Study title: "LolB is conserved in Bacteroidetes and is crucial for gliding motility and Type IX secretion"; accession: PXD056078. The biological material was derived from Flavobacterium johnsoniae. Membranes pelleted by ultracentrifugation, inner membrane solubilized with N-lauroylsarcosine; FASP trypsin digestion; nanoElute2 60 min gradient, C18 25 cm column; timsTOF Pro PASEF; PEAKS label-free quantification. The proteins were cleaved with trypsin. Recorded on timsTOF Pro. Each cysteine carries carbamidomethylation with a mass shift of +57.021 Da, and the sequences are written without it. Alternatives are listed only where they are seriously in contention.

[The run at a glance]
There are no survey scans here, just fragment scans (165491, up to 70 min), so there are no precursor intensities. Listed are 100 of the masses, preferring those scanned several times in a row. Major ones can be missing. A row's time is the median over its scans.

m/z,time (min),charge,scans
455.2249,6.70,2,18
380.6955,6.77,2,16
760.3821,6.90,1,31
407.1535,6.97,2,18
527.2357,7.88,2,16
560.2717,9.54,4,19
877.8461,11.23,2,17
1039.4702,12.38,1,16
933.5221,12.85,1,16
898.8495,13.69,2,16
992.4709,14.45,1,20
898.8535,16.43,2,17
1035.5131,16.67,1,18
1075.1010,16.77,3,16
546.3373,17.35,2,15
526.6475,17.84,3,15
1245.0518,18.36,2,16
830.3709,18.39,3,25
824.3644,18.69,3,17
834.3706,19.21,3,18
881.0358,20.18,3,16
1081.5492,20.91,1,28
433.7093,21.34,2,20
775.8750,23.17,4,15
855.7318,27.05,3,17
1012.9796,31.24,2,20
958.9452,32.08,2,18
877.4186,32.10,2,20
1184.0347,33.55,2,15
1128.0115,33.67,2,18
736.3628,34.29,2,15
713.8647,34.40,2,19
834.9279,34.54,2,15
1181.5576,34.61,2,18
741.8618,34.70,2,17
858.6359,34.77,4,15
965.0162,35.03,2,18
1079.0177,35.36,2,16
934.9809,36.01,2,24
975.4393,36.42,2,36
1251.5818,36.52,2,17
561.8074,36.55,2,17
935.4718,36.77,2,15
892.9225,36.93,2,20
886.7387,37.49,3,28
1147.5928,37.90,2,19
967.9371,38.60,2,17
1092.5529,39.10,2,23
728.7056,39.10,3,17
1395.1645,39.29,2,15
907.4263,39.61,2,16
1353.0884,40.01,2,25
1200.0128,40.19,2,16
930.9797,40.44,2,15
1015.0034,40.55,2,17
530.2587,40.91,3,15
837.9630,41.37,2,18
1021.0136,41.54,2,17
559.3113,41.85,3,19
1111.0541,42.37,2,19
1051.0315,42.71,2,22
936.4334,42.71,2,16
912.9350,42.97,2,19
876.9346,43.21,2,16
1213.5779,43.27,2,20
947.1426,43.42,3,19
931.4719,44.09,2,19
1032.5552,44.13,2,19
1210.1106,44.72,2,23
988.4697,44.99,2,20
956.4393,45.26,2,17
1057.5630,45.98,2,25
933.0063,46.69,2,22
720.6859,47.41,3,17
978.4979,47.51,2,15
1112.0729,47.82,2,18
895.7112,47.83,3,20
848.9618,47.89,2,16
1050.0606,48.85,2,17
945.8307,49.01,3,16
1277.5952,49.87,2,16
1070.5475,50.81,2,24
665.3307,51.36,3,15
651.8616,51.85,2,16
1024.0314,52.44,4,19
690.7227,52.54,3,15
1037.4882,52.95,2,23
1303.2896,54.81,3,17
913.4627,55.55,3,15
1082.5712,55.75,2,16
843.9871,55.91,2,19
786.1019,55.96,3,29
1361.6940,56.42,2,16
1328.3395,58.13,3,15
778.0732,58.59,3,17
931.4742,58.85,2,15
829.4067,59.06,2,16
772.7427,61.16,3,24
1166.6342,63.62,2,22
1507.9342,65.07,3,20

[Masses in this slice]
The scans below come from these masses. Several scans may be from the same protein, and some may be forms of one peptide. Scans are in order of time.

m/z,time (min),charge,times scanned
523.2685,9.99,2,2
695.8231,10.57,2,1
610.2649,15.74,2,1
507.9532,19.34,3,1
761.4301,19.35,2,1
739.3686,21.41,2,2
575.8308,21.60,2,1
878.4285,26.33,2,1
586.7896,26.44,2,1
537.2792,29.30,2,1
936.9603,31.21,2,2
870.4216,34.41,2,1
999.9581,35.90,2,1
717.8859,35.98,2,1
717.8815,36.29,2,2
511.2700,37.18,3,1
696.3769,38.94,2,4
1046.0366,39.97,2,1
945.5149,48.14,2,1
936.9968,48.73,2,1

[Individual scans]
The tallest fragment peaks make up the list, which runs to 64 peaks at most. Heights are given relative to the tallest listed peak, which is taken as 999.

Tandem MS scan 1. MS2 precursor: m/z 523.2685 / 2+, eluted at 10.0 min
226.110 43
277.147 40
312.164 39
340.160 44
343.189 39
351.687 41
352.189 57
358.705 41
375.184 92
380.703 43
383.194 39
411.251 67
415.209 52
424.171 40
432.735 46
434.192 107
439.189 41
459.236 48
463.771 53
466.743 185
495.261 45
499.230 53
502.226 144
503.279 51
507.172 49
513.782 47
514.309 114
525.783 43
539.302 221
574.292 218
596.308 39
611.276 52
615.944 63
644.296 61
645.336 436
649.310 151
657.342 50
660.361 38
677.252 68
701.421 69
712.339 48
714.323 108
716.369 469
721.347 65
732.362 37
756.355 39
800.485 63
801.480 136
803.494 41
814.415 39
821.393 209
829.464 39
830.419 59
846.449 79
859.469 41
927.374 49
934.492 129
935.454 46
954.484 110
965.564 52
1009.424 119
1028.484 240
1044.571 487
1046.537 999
Top hit: ESIAAAQNNK (0.90)
From: Cytochrome oxidase complex assembly protein 1 (SAMN05444388_10570, A0A1M5NP49)
Annotated peaks: b4-H2O+ 383.194 | y5+ 574.292 | y6+ 645.336 | y7+ 716.369 | y8+ 829.464

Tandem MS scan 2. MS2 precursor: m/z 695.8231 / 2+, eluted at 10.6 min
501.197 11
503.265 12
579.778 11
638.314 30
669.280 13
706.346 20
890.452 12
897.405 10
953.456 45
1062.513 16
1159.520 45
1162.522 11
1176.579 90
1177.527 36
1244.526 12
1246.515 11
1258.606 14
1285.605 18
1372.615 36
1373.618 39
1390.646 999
Top hit: DVNGDGKLDSQDK (0.90)
From: SusC-like TonB-dependent receptor (Fjoh_4194, A5FC74)
Annotated peaks: b5+ 501.197 | y11-H2O++ 579.778 | y12++ 638.314 | b7-NH3+ 669.280 | y8+ 890.452 | b9-NH3+ 897.405 | y10+ 1062.513 | y11-NH3+ 1159.520 | b12+ 1244.526 | y12-NH3+ 1258.606 | p+ 1390.646

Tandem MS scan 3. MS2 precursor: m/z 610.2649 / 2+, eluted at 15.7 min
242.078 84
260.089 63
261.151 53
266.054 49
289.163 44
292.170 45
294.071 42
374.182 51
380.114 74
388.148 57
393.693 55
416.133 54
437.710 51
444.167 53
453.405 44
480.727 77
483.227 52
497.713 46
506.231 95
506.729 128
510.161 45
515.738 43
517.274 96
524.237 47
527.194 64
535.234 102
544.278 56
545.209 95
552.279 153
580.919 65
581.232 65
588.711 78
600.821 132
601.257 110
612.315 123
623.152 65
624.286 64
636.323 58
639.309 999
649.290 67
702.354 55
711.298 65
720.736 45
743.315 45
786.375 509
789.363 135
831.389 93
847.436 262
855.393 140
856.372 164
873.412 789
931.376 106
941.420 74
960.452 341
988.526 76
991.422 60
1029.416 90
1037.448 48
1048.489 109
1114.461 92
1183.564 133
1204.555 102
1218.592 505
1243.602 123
Top hit: DGSSSFSQNYK (0.99)
From: SusC-like TonB-dependent receptor (Fjoh_4194, A5FC74)
Annotated peaks: b3-H2O+ 242.078 | b3+ 260.089 | y6++ 393.693 | y8++ 480.727 | y9++ 524.237 | y4+ 552.279 | p-H2O++ 601.257 | y5+ 639.309 | y6+ 786.375 | y7-H2O+ 855.393 | y7-NH3+ 856.372 | y7+ 873.412 | y8+ 960.452

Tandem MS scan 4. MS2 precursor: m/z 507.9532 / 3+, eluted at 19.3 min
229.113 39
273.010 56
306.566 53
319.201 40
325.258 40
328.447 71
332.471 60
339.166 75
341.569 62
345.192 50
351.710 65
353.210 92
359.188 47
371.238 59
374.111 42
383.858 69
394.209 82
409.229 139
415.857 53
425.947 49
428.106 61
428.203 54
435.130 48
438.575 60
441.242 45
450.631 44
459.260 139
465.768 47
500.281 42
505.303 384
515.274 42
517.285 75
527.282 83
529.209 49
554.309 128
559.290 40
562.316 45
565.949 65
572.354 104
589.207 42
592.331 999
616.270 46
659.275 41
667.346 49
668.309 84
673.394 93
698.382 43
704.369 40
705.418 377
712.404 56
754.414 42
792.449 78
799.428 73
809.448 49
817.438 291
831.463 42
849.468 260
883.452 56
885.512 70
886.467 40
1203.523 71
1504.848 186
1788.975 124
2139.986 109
Top hit: KKSDITGSISSVTAK (0.99)
From: SusC-like TonB-dependent receptor (Fjoh_4194, A5FC74)
Annotated peaks: y3+ 319.201 | y7++ 353.210 | b8++ 409.229 | b4-H2O+ 441.242 | b4+ 459.260 | b9++ 465.768 | b10-H2O++ 500.281 | y5+ 505.303 | y6+ 592.331 | b6+ 673.394 | y7+ 705.418 | b7-H2O+ 712.404 | y8+ 792.449 | b8-H2O+ 799.428 | b8+ 817.438 | y9-H2O+ 831.463 | y9+ 849.468

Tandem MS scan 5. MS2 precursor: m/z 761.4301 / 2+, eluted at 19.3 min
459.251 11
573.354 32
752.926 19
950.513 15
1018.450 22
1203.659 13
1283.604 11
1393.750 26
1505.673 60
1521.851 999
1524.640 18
Top hit: KKSDITGSISSVTAK (0.90)
From: SusC-like TonB-dependent receptor (Fjoh_4194, A5FC74)
Annotated peaks: b4+ 459.251 | p-NH3++ 752.926 | y10+ 950.513 | b12+ 1203.659 | y14+ 1393.750 | p+ 1521.851

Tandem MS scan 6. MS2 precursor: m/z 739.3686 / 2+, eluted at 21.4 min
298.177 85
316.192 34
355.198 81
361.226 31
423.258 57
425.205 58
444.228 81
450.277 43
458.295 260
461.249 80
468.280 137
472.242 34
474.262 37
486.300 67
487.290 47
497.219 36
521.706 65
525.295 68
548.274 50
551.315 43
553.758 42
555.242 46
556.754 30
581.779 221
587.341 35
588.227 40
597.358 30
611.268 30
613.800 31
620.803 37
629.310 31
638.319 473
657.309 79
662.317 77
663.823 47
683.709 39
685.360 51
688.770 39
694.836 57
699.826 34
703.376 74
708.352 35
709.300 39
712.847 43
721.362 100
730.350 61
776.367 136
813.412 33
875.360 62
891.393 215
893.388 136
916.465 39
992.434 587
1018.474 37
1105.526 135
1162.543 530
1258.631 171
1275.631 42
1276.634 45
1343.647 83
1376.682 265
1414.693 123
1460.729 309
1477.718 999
Top hit: TTLGLTDNNSQTGR (0.99)
From: SusC-like TonB-dependent receptor (Fjoh_4194, A5FC74)
Annotated peaks: b3-H2O+ 298.177 | b3+ 316.192 | b4-H2O+ 355.198 | y4-NH3+ 444.228 | a5+ 458.295 | y4+ 461.249 | b5-H2O+ 468.280 | b5+ 486.300 | y5+ 548.274 | y11++ 581.779 | b6+ 587.341 | y12-H2O++ 629.310 | y12++ 638.319 | y6+ 662.317 | p-H2O++ 730.350 | y7+ 776.367 | y8+ 891.393 | y9+ 992.434 | y10+ 1105.526 | y11+ 1162.543 | y12+ 1275.631 | y12+ iso1 1276.634 | y13+ 1376.682 | p+ 1477.718

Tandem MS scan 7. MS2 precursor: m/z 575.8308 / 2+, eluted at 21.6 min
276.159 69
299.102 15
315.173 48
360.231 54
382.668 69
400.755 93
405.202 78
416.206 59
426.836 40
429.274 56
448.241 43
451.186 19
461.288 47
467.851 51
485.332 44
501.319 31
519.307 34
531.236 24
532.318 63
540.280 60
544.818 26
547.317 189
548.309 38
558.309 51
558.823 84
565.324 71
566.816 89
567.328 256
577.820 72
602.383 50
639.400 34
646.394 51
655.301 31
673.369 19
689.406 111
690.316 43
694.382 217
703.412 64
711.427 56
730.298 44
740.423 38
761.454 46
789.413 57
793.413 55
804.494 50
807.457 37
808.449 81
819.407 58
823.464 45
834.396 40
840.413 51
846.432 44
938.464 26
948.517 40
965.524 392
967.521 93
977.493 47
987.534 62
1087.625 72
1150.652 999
Top hit: GKGTLFVTAEK (0.99)
From: Cytochrome oxidase complex assembly protein 1 (SAMN05444388_10570, A0A1M5NP49)
Annotated peaks: y2+ 276.159 | internal-LFV 360.231 | y4+ 448.241 | y5+ 547.317 | p-H2O++ 566.816 | y6+ 694.382 | b7+ 703.412 | y7+ 807.457 | y9-NH3+ 948.517 | y9+ 965.524 | b10-NH3+ 987.534 | p+ 1150.652

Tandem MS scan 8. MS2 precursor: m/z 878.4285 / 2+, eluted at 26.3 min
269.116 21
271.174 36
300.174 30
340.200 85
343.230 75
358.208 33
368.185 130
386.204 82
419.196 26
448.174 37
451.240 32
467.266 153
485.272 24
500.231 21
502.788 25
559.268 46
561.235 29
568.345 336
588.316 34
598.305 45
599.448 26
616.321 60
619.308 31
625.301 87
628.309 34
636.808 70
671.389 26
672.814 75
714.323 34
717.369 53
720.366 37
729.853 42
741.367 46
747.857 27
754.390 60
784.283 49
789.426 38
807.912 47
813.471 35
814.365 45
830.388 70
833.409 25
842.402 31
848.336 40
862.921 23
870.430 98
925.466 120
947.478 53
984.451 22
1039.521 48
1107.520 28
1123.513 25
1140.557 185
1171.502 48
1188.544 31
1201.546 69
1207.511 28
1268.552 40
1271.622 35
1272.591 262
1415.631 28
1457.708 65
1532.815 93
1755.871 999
Top hit: AAGVSVMTNNGGEPGAPVK (0.90)
From: SusC-like TonB-dependent receptor (Fjoh_4194, A5FC74)
Annotated peaks: y3+ 343.230 | a5+ 358.208 | b5+ 386.204 | internal-SVMT 419.196 | b6-H2O+ 467.266 | b6+ 485.272 | y6+ 568.345 | a7+ 588.316 | b7-H2O+ 598.305 | b7+ 616.321 | b8+ 717.369 | b9-NH3+ 814.365 | y10+ 925.466 | b11-H2O+ 984.451 | y11+ 1039.521 | y12+ 1140.557 | b13-NH3+ 1171.502 | b13+ 1188.544 | b14-NH3+ 1268.552 | y13+ 1271.622 | y15+ 1457.708 | p+ 1755.871

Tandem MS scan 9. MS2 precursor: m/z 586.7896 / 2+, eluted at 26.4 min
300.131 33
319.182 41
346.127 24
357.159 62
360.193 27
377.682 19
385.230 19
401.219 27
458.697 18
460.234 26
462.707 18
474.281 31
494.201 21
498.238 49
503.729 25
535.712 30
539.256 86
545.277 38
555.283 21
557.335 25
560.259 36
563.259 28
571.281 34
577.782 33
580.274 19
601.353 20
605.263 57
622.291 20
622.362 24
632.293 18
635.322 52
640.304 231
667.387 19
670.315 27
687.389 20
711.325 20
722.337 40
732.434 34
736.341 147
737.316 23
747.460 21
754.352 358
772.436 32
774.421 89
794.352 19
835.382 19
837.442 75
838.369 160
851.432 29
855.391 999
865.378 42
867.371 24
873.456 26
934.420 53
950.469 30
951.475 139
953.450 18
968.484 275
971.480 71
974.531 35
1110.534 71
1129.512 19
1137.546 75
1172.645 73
Top hit: GFLTNTNSYR (0.99)
From: SusC-like TonB-dependent receptor (Fjoh_4194, A5FC74)
Annotated peaks: y6++ 377.682 | b4-H2O+ 401.219 | y4+ 539.256 | p-H2O++ 577.782 | y5-H2O+ 622.291 | y5+ 640.304 | y6-H2O+ 736.341 | y6-NH3+ 737.316 | y6+ 754.352 | b8+ 835.382 | y7-NH3+ 838.369 | y7+ 855.391 | y8-H2O+ 950.469 | y8+ 968.484

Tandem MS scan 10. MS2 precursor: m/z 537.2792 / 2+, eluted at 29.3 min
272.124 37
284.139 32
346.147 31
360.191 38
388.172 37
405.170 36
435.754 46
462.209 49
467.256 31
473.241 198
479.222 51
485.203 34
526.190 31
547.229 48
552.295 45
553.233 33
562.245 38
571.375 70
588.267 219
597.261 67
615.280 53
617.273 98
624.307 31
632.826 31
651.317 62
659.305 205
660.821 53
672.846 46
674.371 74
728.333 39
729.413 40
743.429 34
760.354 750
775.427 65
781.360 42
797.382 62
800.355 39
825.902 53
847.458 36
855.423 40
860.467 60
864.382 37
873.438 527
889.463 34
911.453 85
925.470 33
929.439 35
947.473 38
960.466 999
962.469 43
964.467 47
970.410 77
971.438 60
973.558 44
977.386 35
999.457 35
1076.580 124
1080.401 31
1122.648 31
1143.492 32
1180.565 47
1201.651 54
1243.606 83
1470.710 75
Top hit: ISITADYYK (0.99)
From: SusC-like TonB-dependent receptor (Fjoh_4194, A5FC74)
Annotated peaks: y3+ 473.241 | y4+ 588.267 | y5+ 659.305 | y6+ 760.354 | y7-H2O+ 855.423 | y7+ 873.438 | y8+ 960.466

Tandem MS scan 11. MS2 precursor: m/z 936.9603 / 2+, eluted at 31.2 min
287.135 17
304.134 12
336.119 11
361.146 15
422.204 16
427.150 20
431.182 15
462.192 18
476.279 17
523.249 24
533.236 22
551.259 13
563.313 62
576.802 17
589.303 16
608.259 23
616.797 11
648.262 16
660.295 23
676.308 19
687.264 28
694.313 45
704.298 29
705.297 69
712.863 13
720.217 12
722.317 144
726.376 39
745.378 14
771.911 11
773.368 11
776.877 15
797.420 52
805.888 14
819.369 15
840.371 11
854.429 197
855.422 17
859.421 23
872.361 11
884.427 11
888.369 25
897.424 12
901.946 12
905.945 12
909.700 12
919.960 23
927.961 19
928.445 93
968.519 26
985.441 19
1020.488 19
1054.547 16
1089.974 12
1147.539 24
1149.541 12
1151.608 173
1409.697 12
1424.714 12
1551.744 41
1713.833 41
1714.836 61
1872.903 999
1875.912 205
Top hit: ASYGATGNPSIGAYSTLSR (0.99)
From: SusC-like TonB-dependent receptor (Fjoh_4194, A5FC74)
Annotated peaks: internal-GATG 287.135 | b3-H2O+ 304.134 | b4-H2O+ 361.146 | y4+ 476.279 | b6-H2O+ 533.236 | y5+ 563.313 | b7+ 608.259 | a8+ 694.313 | b8-H2O+ 704.298 | b8-NH3+ 705.297 | b8+ 722.317 | y6+ 726.376 | y7+ 797.420 | b9+ 819.369 | y8+ 854.429 | b10-H2O+ 888.369 | p-H2O++ 927.961 | p-NH3++ 928.445 | y10+ 1054.547 | b13+ 1147.539 | y11+ 1151.608 | y17+ 1714.836 | p+ 1872.903

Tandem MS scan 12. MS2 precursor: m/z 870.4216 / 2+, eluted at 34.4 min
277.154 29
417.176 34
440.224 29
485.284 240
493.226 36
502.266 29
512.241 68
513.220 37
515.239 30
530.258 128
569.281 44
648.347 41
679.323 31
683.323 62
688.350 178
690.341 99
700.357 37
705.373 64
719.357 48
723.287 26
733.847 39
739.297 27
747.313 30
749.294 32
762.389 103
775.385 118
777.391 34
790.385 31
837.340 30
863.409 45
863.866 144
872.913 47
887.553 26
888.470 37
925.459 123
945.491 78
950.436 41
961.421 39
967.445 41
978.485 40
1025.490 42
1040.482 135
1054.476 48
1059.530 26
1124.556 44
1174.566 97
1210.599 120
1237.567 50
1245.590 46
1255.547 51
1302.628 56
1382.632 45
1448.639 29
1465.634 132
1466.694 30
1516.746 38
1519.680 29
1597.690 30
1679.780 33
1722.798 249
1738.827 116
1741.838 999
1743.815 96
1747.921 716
Top hit: SNTNLGLDYGGYPNVR (0.99)
From: SusC-like TonB-dependent receptor (Fjoh_4194, A5FC74)
Annotated peaks: b4+ 417.176 | y4+ 485.284 | a5+ 502.266 | b5-H2O+ 512.241 | b5+ 530.258 | y5+ 648.347 | b7-NH3+ 683.323 | y6-NH3+ 688.350 | b7+ 700.357 | y6+ 705.373 | y13++ 719.357 | y7+ 762.389 | y8+ 925.459 | b9-NH3+ 961.421 | y9+ 1040.482 | y11+ 1210.599 | b12-H2O+ 1237.567 | b12+ 1255.547 | b14-H2O+ 1448.639
Looks chimeric with: YLYGADNGLSPSDIEK (2+), giving b2+ 277.154 | y7+ 775.385 | y8+ 888.470 | y9+ 945.491 | y10+ 1059.530 | y11+ 1174.566 | y12+ 1245.590 | y13+ 1302.628

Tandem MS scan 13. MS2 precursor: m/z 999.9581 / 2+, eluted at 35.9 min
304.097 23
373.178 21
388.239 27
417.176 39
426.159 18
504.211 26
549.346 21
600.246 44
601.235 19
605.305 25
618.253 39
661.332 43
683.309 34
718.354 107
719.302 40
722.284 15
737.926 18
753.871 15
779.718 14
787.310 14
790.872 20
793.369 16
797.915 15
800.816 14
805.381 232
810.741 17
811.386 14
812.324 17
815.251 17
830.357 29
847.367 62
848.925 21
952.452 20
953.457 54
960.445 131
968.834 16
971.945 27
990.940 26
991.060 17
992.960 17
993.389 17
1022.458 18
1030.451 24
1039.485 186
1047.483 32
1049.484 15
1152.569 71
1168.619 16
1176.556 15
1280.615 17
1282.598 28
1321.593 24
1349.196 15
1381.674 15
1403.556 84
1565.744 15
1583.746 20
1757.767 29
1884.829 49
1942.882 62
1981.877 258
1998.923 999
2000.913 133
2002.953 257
Top hit: DGMISNTQLSFSGGSENVR (0.99)
From: SusC-like TonB-dependent receptor (Fjoh_4194, A5FC74)
Annotated peaks: b3+ 304.097 | b4+ 417.176 | b5+ 504.211 | b6-H2O+ 600.246 | b6-NH3+ 601.235 | b6+ 618.253 | y6+ 661.332 | y7+ 718.354 | b7+ 719.302 | y8+ 805.381 | b8+ 847.367 | y9+ 952.452 | b9+ 960.445 | p-H2O++ 990.940 | y10-NH3+ 1022.458 | b10-NH3+ 1030.451 | y10+ 1039.485 | b10+ 1047.483 | y11+ 1152.569 | b11-H2O+ 1176.556 | y12+ 1280.615 | b13-NH3+ 1321.593 | y13+ 1381.674 | y15-NH3+ 1565.744 | p+ 1998.923

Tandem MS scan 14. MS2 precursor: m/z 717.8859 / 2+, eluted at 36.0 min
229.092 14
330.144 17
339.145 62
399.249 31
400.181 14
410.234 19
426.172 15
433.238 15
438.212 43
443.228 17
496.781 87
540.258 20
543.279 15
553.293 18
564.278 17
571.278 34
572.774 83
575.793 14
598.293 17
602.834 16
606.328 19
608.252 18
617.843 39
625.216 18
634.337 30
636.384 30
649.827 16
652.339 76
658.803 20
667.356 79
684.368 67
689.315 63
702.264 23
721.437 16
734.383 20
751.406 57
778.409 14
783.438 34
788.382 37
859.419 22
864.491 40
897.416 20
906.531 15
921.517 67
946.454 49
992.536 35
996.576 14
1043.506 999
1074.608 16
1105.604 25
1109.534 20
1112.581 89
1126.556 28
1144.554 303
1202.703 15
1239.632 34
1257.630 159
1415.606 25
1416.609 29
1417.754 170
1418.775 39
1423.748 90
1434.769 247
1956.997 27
Top hit: NLDEVIVVGYGTR (0.90)
From: a variant or close relative of SusC-like TonB-dependent receptor (Fjoh_4194, A5FC74)
Annotated peaks: a5+ 543.279 | b5+ 571.278 | y6-H2O+ 634.337 | y6+ 652.339 | b6+ 684.368 | y7-NH3+ 734.383 | y7+ 751.406 | b7+ 783.438 | y8+ 864.491 | b9-H2O+ 921.517 | y10-H2O+ 1074.608 | p+ 1434.769

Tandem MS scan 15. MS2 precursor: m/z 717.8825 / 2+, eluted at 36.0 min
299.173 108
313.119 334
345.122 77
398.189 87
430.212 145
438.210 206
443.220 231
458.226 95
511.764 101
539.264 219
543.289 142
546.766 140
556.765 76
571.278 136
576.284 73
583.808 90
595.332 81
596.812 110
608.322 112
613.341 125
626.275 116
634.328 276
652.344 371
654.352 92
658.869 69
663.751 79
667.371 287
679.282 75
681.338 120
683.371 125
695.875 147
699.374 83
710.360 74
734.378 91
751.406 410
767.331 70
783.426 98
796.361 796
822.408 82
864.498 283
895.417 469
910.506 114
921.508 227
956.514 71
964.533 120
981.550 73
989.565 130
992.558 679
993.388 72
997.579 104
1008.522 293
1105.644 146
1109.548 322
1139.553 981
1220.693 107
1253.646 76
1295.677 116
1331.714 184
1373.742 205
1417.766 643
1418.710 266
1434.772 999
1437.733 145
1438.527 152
Same precursor as scan 14 and at about the same time. Recurring here: scan 14's b5+, b7+, y6+, y7+ and y8+.
Top hit: NLDEVIVVGYGTR (0.90)
From: a variant or close relative of SusC-like TonB-dependent receptor (Fjoh_4194, A5FC74)
Annotated peaks: b5+ 571.278 | y6-H2O+ 634.328 | y6+ 652.344 | y7-NH3+ 734.378 | y7+ 751.406 | b7+ 783.426 | y8+ 864.498 | b9-H2O+ 921.508 | p+ 1434.772

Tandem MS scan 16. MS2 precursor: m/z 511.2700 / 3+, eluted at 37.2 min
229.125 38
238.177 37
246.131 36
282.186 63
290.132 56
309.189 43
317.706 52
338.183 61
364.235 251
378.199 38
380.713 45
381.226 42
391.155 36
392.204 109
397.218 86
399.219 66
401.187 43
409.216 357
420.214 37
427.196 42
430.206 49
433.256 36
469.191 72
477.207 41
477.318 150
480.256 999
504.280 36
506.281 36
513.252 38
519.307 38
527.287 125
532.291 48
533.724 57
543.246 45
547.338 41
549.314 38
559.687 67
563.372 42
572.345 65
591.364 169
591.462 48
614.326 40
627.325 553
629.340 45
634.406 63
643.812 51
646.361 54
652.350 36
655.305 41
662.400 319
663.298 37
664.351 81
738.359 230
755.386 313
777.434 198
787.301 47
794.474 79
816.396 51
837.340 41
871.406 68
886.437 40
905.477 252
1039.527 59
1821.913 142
Top hit: LHLLNADQFAAYR (0.99)
From: SusC-like TonB-dependent receptor (Fjoh_4194, A5FC74)
Annotated peaks: y2+ 338.183 | b3+ 364.235 | y6++ 378.199 | y3+ 409.216 | y7-NH3++ 427.196 | b4+ 477.318 | y4+ 480.256 | b5+ 591.364 | y5+ 627.325 | a6+ 634.406 | b6+ 662.400 | y6-NH3+ 738.359 | y6+ 755.386 | b7+ 777.434 | b8+ 905.477

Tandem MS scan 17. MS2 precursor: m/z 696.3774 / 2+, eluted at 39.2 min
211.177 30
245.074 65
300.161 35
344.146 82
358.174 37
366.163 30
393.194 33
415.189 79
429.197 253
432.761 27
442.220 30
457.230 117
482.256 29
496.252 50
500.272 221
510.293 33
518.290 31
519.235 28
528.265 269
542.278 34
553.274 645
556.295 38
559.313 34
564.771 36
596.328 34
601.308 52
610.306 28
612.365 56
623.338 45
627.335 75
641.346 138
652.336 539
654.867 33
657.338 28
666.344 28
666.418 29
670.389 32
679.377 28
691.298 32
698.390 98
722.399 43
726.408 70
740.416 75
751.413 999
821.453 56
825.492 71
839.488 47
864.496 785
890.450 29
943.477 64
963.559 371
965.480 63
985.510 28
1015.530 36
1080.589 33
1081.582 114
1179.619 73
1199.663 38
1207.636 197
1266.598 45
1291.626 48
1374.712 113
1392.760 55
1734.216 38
Top hit: ALDEVIVVGYGTR (0.99)
From: SusC-like TonB-dependent receptor (Fjoh_4194, A5FC74)
Annotated peaks: b3+ 300.161 | internal-DEV 344.146 | b4+ 429.197 | internal-LDEV 457.230 | y4+ 496.252 | a5+ 500.272 | b5+ 528.265 | y5+ 553.274 | b6-H2O+ 623.338 | b6+ 641.346 | y6+ 652.336 | b7-H2O+ 722.399 | b7+ 740.416 | y7+ 751.413 | b8+ 839.488 | y8+ 864.496 | y9+ 963.559 | y11+ 1207.636

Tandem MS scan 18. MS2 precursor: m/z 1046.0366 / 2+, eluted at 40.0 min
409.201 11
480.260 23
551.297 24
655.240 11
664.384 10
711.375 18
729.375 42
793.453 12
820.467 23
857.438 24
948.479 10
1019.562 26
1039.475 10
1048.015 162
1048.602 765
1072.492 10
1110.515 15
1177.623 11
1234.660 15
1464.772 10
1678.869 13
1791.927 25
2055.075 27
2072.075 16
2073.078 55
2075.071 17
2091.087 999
Top hit: EGIISQTGAGGTGAAGVIAAAYR (0.90)
From: SusC-like TonB-dependent receptor (Fjoh_4194, A5FC74)
Annotated peaks: y4+ 480.260 | y5+ 551.297 | y6+ 664.384 | b7-H2O+ 711.375 | b7+ 729.375 | y8+ 820.467 | b9+ 857.438 | y11+ 1019.562 | y13+ 1177.623 | y14+ 1234.660 | y19+ 1678.869 | y20+ 1791.927 | p+ 2091.087

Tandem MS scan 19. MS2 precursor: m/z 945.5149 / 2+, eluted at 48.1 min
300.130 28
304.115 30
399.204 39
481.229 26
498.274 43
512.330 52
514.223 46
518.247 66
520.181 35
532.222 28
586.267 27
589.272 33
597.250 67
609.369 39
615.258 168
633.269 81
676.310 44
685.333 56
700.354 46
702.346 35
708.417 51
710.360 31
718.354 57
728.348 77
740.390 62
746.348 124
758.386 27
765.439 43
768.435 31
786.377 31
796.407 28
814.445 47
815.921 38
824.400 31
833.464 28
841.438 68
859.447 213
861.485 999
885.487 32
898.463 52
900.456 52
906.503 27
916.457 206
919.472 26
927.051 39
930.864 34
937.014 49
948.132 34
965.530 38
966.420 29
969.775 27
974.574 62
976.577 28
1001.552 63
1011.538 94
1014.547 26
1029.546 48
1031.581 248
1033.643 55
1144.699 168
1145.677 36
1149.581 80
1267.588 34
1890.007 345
Top hit: ITSSEDLLGLPGANVYIK (0.90)
From: SusC-like TonB-dependent receptor (Fjoh_4194, A5FC74)
Annotated peaks: internal-SSE 304.115 | b5+ 518.247 | b6-H2O+ 615.258 | b6+ 633.269 | b7-H2O+ 728.348 | b7+ 746.348 | b8-H2O+ 841.438 | b8+ 859.447 | y8+ 861.485 | b9-H2O+ 898.463 | b9+ 916.457 | p-NH3++ 937.014 | y9+ 974.574 | a10+ 1001.552 | b10-H2O+ 1011.538 | y10-NH3+ 1014.547 | b10+ 1029.546 | y10+ 1031.581

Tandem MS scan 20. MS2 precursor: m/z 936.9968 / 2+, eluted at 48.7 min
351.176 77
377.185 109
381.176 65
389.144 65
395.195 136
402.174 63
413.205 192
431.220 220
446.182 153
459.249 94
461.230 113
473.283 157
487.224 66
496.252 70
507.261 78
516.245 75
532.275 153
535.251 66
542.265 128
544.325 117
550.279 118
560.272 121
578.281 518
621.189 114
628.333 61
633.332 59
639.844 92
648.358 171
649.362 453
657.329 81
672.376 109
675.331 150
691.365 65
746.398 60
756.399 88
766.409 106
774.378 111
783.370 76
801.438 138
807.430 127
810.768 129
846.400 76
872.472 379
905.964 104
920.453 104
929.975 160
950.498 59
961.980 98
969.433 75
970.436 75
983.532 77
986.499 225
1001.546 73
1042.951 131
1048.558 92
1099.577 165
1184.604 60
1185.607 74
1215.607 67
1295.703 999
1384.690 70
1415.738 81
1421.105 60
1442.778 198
Top hit: ELTSFPVLNAEQALQGR (0.99)
From: SusC-like TonB-dependent receptor (Fjoh_4194, A5FC74)
Annotated peaks: b4-H2O+ 413.205 | b4+ 431.220 | y4+ 473.283 | y5+ 544.325 | b5-H2O+ 560.272 | b5+ 578.281 | y12-NH3++ 639.844 | y12++ 648.358 | b6-H2O+ 657.329 | y6+ 672.376 | b6+ 675.331 | b7-H2O+ 756.399 | y15-NH3++ 807.430 | y8+ 872.472 | b9-H2O+ 983.532 | y9+ 986.499 | b9+ 1001.546 | y10+ 1099.577 | b11-NH3+ 1184.604 | b11-NH3+ iso1 1185.607 | y12+ 1295.703 | y13+ 1442.778

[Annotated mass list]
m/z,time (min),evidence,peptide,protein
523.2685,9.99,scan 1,ESIAAAQNNK,Cytochrome oxidase complex assembly protein 1 (A0A1M5NP49)
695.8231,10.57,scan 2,DVNGDGKLDSQDK,SusC-like TonB-dependent receptor (A5FC74)
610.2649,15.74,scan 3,DGSSSFSQNYK,SusC-like TonB-dependent receptor (A5FC74)
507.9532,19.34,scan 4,KKSDITGSISSVTAK,SusC-like TonB-dependent receptor (A5FC74)
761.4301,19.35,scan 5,KKSDITGSISSVTAK,SusC-like TonB-dependent receptor (A5FC74)
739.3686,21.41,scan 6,TTLGLTDNNSQTGR,SusC-like TonB-dependent receptor (A5FC74)
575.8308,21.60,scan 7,GKGTLFVTAEK,Cytochrome oxidase complex assembly protein 1 (A0A1M5NP49)
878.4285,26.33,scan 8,AAGVSVMTNNGGEPGAPVK,SusC-like TonB-dependent receptor (A5FC74)
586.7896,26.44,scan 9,GFLTNTNSYR,SusC-like TonB-dependent receptor (A5FC74)
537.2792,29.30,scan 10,ISITADYYK,SusC-like TonB-dependent receptor (A5FC74)
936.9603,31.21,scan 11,ASYGATGNPSIGAYSTLSR,SusC-like TonB-dependent receptor (A5FC74)
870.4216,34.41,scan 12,SNTNLGLDYGGYPNVR,SusC-like TonB-dependent receptor (A5FC74)
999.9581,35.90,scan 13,DGMISNTQLSFSGGSENVR,SusC-like TonB-dependent receptor (A5FC74)
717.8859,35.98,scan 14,NLDEVIVVGYGTR,a variant or close relative of SusC-like TonB-dependent receptor (A5FC74)
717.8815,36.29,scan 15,NLDEVIVVGYGTR,a variant or close relative of SusC-like TonB-dependent receptor (A5FC74)
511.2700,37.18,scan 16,LHLLNADQFAAYR,SusC-like TonB-dependent receptor (A5FC74)
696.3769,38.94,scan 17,ALDEVIVVGYGTR,SusC-like TonB-dependent receptor (A5FC74)
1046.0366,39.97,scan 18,EGIISQTGAGGTGAAGVIAAAYR,SusC-like TonB-dependent receptor (A5FC74)
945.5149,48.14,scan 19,ITSSEDLLGLPGANVYIK,SusC-like TonB-dependent receptor (A5FC74)
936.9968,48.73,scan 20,ELTSFPVLNAEQALQGR,SusC-like TonB-dependent receptor (A5FC74)

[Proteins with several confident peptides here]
- Scans 1 and 7: 2 peptides of Cytochrome oxidase complex assembly protein 1 (SAMN05444388_10570, A0A1M5NP49). These scans cover residues 54-63 and 103-113 of its 138 residues.
- Scans 2, 3, 4, 5, 6, 8, 9, 10, 11, 12, 13, 14, 15, 16, 17, 18, 19 and 20: 16 peptides of SusC-like TonB-dependent receptor (Fjoh_4194, A5FC74) or of its close relatives.